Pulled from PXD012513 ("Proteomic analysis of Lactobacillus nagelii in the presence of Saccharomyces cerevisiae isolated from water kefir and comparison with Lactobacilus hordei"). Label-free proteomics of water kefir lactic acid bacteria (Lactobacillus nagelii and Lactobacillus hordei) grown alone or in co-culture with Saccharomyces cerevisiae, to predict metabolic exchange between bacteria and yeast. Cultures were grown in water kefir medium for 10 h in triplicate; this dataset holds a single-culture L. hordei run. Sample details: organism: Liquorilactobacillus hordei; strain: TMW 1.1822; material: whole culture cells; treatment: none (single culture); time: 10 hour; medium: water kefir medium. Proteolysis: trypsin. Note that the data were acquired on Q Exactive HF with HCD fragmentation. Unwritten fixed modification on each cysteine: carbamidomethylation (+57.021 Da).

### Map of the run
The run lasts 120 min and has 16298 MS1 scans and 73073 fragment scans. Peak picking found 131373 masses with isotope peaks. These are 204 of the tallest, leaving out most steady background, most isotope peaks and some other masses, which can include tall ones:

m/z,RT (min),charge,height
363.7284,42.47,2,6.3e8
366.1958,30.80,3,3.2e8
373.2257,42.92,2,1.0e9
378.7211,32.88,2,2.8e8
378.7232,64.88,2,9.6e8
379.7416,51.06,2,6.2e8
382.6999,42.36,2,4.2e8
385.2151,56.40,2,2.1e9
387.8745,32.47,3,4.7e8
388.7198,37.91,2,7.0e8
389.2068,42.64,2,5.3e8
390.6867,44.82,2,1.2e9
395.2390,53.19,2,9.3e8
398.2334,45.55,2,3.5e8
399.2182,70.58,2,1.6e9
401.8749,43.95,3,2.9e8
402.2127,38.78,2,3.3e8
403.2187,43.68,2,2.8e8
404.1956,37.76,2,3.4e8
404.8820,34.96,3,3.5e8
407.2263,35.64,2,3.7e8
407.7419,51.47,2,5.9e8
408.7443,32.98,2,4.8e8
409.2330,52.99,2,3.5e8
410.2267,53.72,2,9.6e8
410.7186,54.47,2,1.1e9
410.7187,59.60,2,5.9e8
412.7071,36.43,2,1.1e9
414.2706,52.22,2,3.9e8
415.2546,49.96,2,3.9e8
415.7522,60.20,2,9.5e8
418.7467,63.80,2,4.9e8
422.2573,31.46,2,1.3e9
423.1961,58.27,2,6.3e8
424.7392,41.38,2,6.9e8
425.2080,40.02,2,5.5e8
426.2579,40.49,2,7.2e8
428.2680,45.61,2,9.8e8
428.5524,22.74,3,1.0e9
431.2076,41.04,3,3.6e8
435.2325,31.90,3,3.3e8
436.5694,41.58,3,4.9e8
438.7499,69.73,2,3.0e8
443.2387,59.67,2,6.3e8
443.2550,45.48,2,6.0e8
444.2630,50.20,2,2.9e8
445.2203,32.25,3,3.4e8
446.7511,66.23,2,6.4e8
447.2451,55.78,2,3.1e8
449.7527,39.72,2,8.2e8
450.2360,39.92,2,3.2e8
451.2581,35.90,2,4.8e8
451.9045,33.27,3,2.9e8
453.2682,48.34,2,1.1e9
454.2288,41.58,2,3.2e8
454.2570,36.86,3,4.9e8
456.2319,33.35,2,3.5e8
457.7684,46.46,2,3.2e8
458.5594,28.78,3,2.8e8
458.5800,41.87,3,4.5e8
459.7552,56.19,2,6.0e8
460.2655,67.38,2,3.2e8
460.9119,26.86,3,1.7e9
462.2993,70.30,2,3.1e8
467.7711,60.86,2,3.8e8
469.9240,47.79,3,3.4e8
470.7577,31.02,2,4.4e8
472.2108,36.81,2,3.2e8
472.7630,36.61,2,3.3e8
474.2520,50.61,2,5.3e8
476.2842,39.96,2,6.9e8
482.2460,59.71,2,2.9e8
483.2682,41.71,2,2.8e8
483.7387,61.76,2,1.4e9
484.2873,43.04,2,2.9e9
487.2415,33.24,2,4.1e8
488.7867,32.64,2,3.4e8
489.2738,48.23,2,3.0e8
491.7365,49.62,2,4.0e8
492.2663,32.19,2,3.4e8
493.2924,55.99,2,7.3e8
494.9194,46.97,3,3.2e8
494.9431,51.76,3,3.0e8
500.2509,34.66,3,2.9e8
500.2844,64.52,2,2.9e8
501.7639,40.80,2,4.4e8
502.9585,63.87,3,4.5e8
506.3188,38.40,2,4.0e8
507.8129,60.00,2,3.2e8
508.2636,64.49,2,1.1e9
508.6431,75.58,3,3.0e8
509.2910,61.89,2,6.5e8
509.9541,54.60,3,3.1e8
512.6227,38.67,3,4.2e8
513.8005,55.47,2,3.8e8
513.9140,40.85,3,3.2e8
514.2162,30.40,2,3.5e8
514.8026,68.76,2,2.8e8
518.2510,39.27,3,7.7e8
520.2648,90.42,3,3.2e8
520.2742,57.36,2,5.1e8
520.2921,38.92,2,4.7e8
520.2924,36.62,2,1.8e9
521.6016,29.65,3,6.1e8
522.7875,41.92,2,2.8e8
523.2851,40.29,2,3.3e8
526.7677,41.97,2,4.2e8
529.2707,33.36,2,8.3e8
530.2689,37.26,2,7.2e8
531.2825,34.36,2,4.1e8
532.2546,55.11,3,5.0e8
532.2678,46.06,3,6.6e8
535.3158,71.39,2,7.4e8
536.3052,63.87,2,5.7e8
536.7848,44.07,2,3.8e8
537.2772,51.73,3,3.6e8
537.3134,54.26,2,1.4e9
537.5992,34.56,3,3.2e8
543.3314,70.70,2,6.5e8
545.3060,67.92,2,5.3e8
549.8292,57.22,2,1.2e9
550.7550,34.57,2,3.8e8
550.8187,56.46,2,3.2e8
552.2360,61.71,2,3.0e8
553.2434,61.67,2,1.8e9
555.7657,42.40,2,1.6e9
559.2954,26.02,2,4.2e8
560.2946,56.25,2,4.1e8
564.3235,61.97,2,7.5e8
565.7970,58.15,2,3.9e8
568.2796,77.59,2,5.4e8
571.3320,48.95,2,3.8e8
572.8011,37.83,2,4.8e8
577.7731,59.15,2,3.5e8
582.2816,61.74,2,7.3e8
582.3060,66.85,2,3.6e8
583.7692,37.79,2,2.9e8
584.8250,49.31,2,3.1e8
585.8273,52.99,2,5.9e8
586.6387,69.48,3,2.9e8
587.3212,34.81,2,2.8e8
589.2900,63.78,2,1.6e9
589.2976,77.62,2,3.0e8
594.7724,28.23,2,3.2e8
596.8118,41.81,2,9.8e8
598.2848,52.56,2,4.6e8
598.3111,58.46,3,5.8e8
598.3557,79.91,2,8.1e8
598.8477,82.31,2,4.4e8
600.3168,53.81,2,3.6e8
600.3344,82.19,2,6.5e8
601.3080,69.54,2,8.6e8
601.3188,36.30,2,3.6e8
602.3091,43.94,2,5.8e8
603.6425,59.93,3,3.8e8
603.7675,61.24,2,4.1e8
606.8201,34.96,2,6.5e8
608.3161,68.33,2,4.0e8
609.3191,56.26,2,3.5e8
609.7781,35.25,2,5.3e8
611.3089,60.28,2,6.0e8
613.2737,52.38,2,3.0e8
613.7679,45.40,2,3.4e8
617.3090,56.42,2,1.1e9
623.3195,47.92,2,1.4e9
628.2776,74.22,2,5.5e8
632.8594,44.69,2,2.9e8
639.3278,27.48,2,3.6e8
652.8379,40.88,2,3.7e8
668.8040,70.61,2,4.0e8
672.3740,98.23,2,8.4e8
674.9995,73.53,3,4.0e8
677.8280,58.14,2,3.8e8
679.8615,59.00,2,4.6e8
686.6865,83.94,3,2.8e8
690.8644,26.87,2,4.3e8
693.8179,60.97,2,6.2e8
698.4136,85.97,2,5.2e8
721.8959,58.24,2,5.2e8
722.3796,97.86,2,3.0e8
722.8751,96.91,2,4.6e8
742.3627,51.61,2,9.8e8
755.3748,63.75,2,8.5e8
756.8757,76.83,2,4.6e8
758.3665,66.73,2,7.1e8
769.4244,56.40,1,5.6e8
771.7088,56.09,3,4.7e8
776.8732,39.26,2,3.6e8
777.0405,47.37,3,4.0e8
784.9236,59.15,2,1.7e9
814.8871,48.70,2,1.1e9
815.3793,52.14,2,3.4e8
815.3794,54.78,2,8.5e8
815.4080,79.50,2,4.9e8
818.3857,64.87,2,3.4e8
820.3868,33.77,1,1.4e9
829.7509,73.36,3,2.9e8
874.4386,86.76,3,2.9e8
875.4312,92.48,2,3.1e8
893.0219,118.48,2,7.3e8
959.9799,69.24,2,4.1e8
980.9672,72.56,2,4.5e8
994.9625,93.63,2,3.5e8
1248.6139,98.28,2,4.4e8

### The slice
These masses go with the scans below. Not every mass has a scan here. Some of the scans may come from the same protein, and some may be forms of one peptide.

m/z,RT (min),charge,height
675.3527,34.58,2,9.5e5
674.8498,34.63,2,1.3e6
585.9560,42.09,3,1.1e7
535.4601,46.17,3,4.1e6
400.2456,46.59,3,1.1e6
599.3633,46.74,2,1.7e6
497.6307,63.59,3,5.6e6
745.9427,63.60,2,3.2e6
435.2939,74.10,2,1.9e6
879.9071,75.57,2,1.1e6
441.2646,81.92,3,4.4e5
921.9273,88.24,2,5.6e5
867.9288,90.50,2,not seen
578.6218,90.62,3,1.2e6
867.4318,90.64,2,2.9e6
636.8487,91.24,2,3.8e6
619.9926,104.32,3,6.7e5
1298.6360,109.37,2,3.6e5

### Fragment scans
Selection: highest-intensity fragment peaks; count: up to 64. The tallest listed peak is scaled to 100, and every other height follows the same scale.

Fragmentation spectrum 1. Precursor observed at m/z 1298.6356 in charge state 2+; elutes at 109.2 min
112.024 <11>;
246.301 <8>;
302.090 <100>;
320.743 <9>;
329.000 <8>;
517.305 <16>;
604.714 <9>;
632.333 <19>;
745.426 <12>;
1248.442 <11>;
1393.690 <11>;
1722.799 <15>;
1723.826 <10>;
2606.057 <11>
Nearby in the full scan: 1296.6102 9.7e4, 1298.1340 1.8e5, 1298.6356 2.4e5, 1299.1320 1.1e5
Peptide candidates:
- DAIDTPFISNQGDEFTVIDTAGIR with an M+1 precursor (possible)
From: GTPase Der (der, A0A3S6QU54, Liquorilactobacillus hordei), if the peptide is right
Explained peaks: 517.31 y5, 632.33 y6, 745.43 y7, 1393.69 y13, 1722.80 y16

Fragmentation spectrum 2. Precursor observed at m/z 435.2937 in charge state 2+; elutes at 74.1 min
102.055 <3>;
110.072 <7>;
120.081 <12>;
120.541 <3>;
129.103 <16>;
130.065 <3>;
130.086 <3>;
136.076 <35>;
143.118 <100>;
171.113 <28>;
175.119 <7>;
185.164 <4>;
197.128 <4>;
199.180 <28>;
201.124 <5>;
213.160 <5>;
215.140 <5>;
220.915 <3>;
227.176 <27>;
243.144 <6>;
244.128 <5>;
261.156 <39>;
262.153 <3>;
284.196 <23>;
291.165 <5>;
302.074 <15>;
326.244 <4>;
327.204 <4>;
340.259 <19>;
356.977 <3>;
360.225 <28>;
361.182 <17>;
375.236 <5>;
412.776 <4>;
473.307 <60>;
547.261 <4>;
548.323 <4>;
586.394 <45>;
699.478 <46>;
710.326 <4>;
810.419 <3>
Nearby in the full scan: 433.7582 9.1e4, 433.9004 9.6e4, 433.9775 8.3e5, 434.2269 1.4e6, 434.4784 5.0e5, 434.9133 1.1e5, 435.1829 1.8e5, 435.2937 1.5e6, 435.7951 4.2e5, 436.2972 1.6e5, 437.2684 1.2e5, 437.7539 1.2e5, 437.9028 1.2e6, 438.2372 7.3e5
Peptide candidates:
- GIIILVNK (confident)
From: GTPase Der (der, A0A3S6QU54, Liquorilactobacillus hordei)
Explained peaks: 261.16 y2, 360.23 y3, 473.31 y4, 586.39 y5, 699.48 y6, 171.11 b2, 284.20 b3, 129.10 y1-H2O, 130.09 y1-NH3, 243.14 y2-H2O, 244.13 y2-NH3, 143.12 a2, 185.16 internal LV-CO, 199.18 internal II-CO, 213.16 internal LV, 227.18 internal II, 326.24 internal ILV, 327.20 internal LVN, 340.26 internal III

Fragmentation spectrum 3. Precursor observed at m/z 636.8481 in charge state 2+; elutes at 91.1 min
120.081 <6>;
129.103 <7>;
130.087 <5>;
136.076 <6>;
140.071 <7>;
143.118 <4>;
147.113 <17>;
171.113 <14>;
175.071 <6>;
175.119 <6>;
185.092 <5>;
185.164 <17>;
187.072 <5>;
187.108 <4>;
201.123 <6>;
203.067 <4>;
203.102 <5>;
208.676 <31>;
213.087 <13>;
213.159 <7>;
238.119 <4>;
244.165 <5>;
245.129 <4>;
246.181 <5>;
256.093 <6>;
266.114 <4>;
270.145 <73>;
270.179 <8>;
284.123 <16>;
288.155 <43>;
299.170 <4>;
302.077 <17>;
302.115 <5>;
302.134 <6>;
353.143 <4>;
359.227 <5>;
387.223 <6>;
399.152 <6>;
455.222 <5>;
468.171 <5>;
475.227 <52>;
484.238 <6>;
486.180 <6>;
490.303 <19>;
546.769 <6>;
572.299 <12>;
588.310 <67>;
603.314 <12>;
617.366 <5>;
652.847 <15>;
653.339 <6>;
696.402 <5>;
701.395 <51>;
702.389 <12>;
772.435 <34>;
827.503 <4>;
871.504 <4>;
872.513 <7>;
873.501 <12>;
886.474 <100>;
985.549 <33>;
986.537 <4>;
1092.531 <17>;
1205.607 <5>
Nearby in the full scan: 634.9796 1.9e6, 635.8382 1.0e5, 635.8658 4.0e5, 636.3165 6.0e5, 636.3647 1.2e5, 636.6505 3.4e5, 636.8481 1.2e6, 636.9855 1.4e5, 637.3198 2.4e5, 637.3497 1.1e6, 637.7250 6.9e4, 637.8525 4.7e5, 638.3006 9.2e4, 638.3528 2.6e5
Peptide candidates:
- SSLVNAILGENR (confident)
From: GTPase Der (der, A0A3S6QU54, Liquorilactobacillus hordei)
Explained peaks: 175.12 y1, 475.23 y4, 588.31 y5, 701.40 y6, 772.44 y7, 886.47 y8, 985.55 y9, 175.07 b2, 288.16 b3, 387.22 b4, 572.30 b6, 270.15 b3-H2O, 484.24 b5-NH3, 359.23 a4, 143.12 internal LG-CO, 171.11 internal LG, 185.16 internal LV-CO, 187.07 internal GE, 201.12 internal SL, 213.16 internal LV, 299.17 internal NAI

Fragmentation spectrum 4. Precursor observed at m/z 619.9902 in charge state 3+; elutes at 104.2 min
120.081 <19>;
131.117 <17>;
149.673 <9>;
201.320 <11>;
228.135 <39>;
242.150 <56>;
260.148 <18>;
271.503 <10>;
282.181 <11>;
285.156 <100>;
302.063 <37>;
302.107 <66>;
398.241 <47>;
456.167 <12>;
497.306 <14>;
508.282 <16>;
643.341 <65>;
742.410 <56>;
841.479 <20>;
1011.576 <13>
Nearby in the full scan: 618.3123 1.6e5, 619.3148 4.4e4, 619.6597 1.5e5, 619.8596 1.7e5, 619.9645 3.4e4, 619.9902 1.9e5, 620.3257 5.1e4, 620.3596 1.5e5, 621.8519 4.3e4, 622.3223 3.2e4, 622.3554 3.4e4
Peptide candidates: no reliable match

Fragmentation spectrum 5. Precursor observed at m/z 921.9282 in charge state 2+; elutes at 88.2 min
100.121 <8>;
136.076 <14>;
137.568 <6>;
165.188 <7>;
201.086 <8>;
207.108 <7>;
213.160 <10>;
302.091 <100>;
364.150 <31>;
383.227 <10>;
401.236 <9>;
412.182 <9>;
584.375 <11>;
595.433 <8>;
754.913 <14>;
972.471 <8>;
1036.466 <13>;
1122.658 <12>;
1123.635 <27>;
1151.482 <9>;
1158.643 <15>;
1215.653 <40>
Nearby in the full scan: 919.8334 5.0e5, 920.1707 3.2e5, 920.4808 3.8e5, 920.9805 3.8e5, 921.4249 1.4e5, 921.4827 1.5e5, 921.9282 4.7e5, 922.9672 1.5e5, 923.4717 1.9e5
Peptide candidates: unknown

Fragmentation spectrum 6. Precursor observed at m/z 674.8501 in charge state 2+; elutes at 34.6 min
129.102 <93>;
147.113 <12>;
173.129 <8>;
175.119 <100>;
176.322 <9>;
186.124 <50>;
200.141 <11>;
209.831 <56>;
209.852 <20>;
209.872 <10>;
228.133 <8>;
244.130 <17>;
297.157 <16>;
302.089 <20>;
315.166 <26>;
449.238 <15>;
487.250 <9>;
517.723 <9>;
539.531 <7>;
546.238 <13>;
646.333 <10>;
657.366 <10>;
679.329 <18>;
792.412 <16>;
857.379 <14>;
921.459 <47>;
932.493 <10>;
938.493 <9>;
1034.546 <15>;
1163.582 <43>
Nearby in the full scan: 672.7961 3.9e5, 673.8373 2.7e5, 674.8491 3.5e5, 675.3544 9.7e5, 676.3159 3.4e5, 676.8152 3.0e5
Peptide candidates:
- GKEIELTESTNK (confident)
From: Uncharacterized protein (BSQ49_03420, A0A3Q8CYA0, Liquorilactobacillus hordei)
Explained peaks: 147.11 y1, 449.24 y4, 679.33 y6, 792.41 y7, 921.46 y8, 1034.55 y9, 1163.58 y10, 646.33 y11(2+), 186.12 b2, 315.17 b3, 129.10 y1-H2O, 244.13 y2-NH3, 297.16 b3-H2O

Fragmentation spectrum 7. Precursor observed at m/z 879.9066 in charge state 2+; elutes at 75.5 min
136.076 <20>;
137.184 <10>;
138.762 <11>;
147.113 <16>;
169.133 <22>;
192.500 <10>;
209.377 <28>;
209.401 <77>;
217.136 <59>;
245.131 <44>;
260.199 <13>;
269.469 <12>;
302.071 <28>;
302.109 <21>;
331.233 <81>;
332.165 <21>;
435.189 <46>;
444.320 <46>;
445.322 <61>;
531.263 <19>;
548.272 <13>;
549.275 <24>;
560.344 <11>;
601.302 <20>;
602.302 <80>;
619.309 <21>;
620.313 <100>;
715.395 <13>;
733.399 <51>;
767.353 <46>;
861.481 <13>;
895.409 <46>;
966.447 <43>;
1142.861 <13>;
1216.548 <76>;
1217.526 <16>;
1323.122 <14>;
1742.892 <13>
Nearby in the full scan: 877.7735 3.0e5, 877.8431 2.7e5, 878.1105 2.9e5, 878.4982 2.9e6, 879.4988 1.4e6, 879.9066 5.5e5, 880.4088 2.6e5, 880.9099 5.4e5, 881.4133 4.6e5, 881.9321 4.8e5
Peptide candidates: unassigned

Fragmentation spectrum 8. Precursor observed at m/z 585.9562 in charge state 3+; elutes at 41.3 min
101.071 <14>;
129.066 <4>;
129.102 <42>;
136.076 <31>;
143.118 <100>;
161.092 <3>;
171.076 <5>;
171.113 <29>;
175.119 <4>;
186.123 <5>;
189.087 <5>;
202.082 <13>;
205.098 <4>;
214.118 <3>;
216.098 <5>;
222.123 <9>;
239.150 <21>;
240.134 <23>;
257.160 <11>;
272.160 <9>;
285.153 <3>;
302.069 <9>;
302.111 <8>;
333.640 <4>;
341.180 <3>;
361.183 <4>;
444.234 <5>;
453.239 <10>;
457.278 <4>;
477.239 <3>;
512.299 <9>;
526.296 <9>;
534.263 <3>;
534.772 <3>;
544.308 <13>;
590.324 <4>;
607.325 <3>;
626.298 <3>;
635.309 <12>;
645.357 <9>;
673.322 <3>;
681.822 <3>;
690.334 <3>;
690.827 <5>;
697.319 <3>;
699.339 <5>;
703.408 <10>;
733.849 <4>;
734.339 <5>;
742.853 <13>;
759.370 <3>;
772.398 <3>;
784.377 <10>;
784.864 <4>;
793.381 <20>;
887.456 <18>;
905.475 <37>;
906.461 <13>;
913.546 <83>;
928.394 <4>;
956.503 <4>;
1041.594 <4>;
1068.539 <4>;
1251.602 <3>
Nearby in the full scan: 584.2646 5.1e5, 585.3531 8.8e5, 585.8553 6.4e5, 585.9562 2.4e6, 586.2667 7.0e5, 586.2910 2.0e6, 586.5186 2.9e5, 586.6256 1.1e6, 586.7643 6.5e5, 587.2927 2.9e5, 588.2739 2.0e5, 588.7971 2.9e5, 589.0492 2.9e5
Peptide candidates: none found

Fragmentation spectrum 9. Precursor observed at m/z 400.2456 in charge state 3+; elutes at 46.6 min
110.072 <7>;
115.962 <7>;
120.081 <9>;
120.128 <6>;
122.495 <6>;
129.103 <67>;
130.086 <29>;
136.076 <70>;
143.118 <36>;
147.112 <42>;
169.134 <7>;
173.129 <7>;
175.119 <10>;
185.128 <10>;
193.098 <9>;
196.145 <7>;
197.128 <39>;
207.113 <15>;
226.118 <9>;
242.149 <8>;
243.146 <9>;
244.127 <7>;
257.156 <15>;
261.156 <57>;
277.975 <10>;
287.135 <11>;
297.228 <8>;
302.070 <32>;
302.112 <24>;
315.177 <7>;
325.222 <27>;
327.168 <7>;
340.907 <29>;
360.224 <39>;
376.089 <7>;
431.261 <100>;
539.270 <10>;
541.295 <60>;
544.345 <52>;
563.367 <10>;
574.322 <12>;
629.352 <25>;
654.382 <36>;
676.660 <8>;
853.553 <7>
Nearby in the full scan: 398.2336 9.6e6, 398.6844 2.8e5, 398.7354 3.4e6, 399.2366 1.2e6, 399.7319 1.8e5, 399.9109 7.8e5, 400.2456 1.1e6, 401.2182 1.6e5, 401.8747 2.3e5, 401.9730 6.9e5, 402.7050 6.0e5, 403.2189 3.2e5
Peptide candidates:
- SEKPVILAVNK with an M+1 precursor (confident)
From: GTPase Der (der, A0A3S6QU54, Liquorilactobacillus hordei)
Explained peaks: 147.11 y1, 261.16 y2, 360.22 y3, 431.26 y4, 544.35 y5, 853.55 y8, 541.30 b5, 654.38 b6, 129.10 y1-H2O, 130.09 y1-NH3, 243.15 y2-H2O, 244.13 y2-NH3, 327.17 b3-H2O, 169.13 internal PV-CO, 185.13 internal LA, 197.13 internal PV, 325.22 internal KPV

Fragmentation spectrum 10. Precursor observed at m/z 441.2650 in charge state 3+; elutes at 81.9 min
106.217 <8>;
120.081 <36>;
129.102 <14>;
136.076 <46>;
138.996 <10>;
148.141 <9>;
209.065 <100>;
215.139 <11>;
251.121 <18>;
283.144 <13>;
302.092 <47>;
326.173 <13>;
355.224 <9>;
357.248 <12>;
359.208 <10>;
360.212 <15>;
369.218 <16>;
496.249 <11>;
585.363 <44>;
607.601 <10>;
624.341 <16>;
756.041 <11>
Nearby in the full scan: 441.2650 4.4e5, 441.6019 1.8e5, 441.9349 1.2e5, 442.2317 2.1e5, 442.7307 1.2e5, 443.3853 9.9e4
Peptide candidates:
- [Gln->pyro-Glu]-QRLDKLPDLIK (possible)
From: GTPase Der (der, A0A3S6QU54, Liquorilactobacillus hordei), if the peptide is right
Explained peaks: 585.36 y5, 496.25 b4, 624.34 b5, 369.22 b6(2+), 129.10 y1-H2O, 360.21 b6-H2O(2+), 326.17 internal LPD

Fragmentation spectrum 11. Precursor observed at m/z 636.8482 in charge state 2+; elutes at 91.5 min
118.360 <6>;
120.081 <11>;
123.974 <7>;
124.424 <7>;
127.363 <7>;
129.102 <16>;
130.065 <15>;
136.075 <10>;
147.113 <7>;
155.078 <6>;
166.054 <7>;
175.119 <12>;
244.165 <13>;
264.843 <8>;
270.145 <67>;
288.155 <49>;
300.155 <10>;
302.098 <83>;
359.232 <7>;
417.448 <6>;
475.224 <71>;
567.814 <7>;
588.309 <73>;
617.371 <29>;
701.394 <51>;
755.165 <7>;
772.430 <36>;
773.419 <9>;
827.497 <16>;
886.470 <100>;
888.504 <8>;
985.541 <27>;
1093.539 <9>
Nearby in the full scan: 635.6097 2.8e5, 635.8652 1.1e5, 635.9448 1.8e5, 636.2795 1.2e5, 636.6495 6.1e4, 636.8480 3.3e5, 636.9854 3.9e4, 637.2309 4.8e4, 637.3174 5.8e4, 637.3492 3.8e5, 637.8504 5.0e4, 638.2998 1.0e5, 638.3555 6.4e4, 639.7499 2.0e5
The same precursor as scan 3 and at about the same time. Shared peaks include scan 3's b3, y1, y4, y5, y6, y7, y8 and y9.
Peptide candidates:
- SSLVNAILGENR (confident)
From: GTPase Der (der, A0A3S6QU54, Liquorilactobacillus hordei)
Explained peaks: 175.12 y1, 475.22 y4, 588.31 y5, 701.39 y6, 772.43 y7, 886.47 y8, 985.54 y9, 288.16 b3, 270.15 b3-H2O, 300.16 internal LGE

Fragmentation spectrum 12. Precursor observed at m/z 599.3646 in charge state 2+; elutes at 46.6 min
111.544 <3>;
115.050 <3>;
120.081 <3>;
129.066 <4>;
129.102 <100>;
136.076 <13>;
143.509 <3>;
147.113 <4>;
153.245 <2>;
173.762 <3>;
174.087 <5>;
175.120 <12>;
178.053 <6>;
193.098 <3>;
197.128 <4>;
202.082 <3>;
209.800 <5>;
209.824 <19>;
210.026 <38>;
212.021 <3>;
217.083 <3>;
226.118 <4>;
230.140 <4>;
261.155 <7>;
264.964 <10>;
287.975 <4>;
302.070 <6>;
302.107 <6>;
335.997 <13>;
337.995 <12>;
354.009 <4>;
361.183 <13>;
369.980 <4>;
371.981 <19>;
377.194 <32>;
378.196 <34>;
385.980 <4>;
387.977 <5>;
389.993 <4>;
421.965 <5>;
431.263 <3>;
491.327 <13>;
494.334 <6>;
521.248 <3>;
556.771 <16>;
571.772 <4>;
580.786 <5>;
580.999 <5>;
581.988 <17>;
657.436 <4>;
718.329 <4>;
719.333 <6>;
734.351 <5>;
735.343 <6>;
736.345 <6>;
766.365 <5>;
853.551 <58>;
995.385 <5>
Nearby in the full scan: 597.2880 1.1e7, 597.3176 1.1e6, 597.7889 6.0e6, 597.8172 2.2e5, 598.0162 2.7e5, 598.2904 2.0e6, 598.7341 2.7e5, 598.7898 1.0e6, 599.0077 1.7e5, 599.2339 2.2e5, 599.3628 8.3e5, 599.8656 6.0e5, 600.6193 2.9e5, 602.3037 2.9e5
Peptide candidates:
- SEKPVILAVNK (likely)
From: GTPase Der (der, A0A3S6QU54, Liquorilactobacillus hordei), if the peptide is right
Explained peaks: 147.11 y1, 261.16 y2, 431.26 y4, 657.44 y6, 853.55 y8, 491.33 y9(2+), 217.08 b2, 129.10 y1-H2O

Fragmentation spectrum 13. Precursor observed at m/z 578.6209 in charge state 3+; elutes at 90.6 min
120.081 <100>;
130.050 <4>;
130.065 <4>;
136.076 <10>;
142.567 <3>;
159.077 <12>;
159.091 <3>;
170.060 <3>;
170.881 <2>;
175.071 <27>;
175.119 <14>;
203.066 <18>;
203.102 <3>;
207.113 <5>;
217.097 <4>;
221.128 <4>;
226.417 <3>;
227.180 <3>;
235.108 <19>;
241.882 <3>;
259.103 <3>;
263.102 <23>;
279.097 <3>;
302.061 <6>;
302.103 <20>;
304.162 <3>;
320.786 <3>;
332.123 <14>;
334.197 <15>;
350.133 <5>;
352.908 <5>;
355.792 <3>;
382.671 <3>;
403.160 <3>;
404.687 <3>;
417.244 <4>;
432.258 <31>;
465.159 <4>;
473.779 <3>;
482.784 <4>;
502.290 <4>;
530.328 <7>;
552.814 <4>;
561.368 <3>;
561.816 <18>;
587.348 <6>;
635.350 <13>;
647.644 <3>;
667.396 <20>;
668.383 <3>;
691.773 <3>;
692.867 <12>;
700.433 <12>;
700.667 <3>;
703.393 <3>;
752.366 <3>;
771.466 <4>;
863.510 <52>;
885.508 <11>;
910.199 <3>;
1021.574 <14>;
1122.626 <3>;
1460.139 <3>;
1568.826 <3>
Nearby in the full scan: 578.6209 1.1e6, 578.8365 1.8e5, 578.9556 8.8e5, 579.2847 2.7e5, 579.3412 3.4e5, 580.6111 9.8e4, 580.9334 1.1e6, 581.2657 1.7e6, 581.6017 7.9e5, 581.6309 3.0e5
Peptide candidates:
- DSFDFTGTPVHLIER (confident)
From: GTPase Der (der, A0A3S6QU54, Liquorilactobacillus hordei)
Explained peaks: 175.12 y1, 304.16 y2, 417.24 y3, 530.33 y4, 667.40 y5, 334.20 y5(2+), 863.51 y7, 432.26 y7(2+), 482.78 y8(2+), 1021.57 y9, 1122.63 y10, 561.82 y10(2+), 635.35 y11(2+), 692.87 y12(2+), 203.07 b2, 350.13 b3, 465.16 b4, 473.78 y8-H2O(2+), 502.29 y9-H2O(2+), 552.81 y10-H2O(2+), 332.12 b3-H2O, 175.07 a2, 159.08 internal TG, 207.11 internal SF-CO, 217.10 internal SF-H2O, 235.11 internal SF, 263.10 internal FD, 120.08 imm(F)

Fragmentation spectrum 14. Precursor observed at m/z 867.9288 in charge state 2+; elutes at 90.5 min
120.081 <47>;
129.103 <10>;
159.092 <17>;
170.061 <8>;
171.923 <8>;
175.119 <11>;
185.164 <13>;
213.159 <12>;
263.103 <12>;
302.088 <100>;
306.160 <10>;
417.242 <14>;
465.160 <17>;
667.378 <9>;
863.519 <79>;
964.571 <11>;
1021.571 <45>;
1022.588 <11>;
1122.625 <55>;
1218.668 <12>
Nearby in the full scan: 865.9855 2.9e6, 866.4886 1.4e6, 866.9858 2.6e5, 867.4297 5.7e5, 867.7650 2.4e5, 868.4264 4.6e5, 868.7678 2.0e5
Peptide candidates:
- DSFDFTGTPVHLIER with an M+1 precursor (confident)
From: GTPase Der (der, A0A3S6QU54, Liquorilactobacillus hordei)
Explained peaks: 175.12 y1, 417.24 y3, 667.38 y5, 863.52 y7, 964.57 y8, 1021.57 y9, 1122.63 y10, 465.16 b4, 263.10 internal FD, 120.08 imm(F)

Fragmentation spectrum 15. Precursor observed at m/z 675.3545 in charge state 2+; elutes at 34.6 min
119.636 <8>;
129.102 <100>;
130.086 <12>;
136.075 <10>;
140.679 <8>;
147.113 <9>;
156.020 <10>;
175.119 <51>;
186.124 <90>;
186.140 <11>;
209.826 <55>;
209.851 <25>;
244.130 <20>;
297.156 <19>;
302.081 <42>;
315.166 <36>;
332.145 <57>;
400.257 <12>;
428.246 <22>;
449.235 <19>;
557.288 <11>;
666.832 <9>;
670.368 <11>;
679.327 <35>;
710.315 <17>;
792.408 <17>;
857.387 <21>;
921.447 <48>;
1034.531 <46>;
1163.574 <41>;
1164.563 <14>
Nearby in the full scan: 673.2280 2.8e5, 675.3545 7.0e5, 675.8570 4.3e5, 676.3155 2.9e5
Peptide candidates:
- GKEIELTESTNK with an M+1 precursor (confident)
From: Uncharacterized protein (BSQ49_03420, A0A3Q8CYA0, Liquorilactobacillus hordei)
Explained peaks: 147.11 y1, 449.24 y4, 679.33 y6, 792.41 y7, 921.45 y8, 1034.53 y9, 1163.57 y10, 186.12 b2, 315.17 b3, 428.25 b4, 557.29 b5, 670.37 b6, 129.10 y1-H2O, 130.09 y1-NH3, 244.13 y2-NH3, 297.16 b3-H2O, 400.26 a4

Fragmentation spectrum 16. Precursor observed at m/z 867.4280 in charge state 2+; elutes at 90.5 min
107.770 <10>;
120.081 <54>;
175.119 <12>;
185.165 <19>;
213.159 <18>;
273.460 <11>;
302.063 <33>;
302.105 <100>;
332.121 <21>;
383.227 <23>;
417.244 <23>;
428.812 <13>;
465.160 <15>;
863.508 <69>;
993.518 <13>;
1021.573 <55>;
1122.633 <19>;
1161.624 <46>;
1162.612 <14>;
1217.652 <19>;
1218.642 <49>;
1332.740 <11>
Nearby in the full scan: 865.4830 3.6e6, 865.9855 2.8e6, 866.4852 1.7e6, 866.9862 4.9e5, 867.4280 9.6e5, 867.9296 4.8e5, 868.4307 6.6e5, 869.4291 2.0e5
The same neutral mass as scan 13, in a different charge state and at about the same time. The peaks in common include that scan's b4, y1, y3, y7, y9 and y10.
Peptide candidates:
- DSFDFTGTPVHLIER (probable)
From: GTPase Der (der, A0A3S6QU54, Liquorilactobacillus hordei)
Explained peaks: 175.12 y1, 417.24 y3, 863.51 y7, 1021.57 y9, 1122.63 y10, 465.16 b4, 332.12 b3-H2O, 120.08 imm(F)

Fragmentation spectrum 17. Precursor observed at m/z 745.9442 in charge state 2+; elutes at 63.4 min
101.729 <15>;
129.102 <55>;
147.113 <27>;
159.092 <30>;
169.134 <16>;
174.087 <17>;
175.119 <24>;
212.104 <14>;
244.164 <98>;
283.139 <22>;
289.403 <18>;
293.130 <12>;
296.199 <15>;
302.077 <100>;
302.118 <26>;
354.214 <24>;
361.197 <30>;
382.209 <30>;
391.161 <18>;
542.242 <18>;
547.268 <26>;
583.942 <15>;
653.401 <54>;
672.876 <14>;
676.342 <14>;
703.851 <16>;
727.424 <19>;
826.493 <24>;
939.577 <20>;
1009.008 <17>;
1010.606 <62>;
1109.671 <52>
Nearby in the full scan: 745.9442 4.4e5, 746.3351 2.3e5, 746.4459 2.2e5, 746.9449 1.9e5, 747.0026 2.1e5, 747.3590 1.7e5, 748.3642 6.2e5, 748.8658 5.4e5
Peptide candidates:
- ANPVVAIVGRPNVGK (confident)
From: GTPase Der (der, A0A3S6QU54, Liquorilactobacillus hordei)
Explained peaks: 147.11 y1, 727.42 y7, 826.49 y8, 939.58 y9, 1010.61 y10, 1109.67 y11, 653.40 y13(2+), 283.14 b3, 382.21 b4, 129.10 y1-H2O, 354.21 a4, 296.20 internal PVV

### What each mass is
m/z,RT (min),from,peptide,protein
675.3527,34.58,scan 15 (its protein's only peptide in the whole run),GKEIELTESTNK with an M+1 precursor,Uncharacterized protein (A0A3Q8CYA0) (rests on one peptide)
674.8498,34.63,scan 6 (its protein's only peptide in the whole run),GKEIELTESTNK,Uncharacterized protein (A0A3Q8CYA0) (rests on one peptide)
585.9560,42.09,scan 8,unknown,-
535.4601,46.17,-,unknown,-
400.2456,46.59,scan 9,SEKPVILAVNK with an M+1 precursor,der
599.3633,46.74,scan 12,SEKPVILAVNK (uncertain),"der, if the peptide is right"
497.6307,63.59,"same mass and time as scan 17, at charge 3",ANPVVAIVGRPNVGK,der
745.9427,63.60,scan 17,ANPVVAIVGRPNVGK,der
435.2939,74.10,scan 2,GIIILVNK,der
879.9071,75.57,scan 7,unknown,-
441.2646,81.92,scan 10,[Gln->pyro-Glu]-QRLDKLPDLIK (uncertain),"der, if the peptide is right"
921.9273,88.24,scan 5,unknown,-
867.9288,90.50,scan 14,DSFDFTGTPVHLIER with an M+1 precursor,der
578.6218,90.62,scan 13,DSFDFTGTPVHLIER,der
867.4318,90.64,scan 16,DSFDFTGTPVHLIER,der
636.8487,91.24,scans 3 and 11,SSLVNAILGENR,der
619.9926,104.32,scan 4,unknown,-
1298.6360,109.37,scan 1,DAIDTPFISNQGDEFTVIDTAGIR with an M+1 precursor (uncertain),"der, if the peptide is right"

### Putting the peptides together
- Scans 2, 3, 9, 11, 13, 14, 16 and 17: 5 peptides of GTPase Der (der, A0A3S6QU54, Liquorilactobacillus hordei). These scans cover residues 14-28, 122-132, 200-211, 300-307 and 431-445 of its 448 residues. Scans 1, 10 and 12 may belong here too.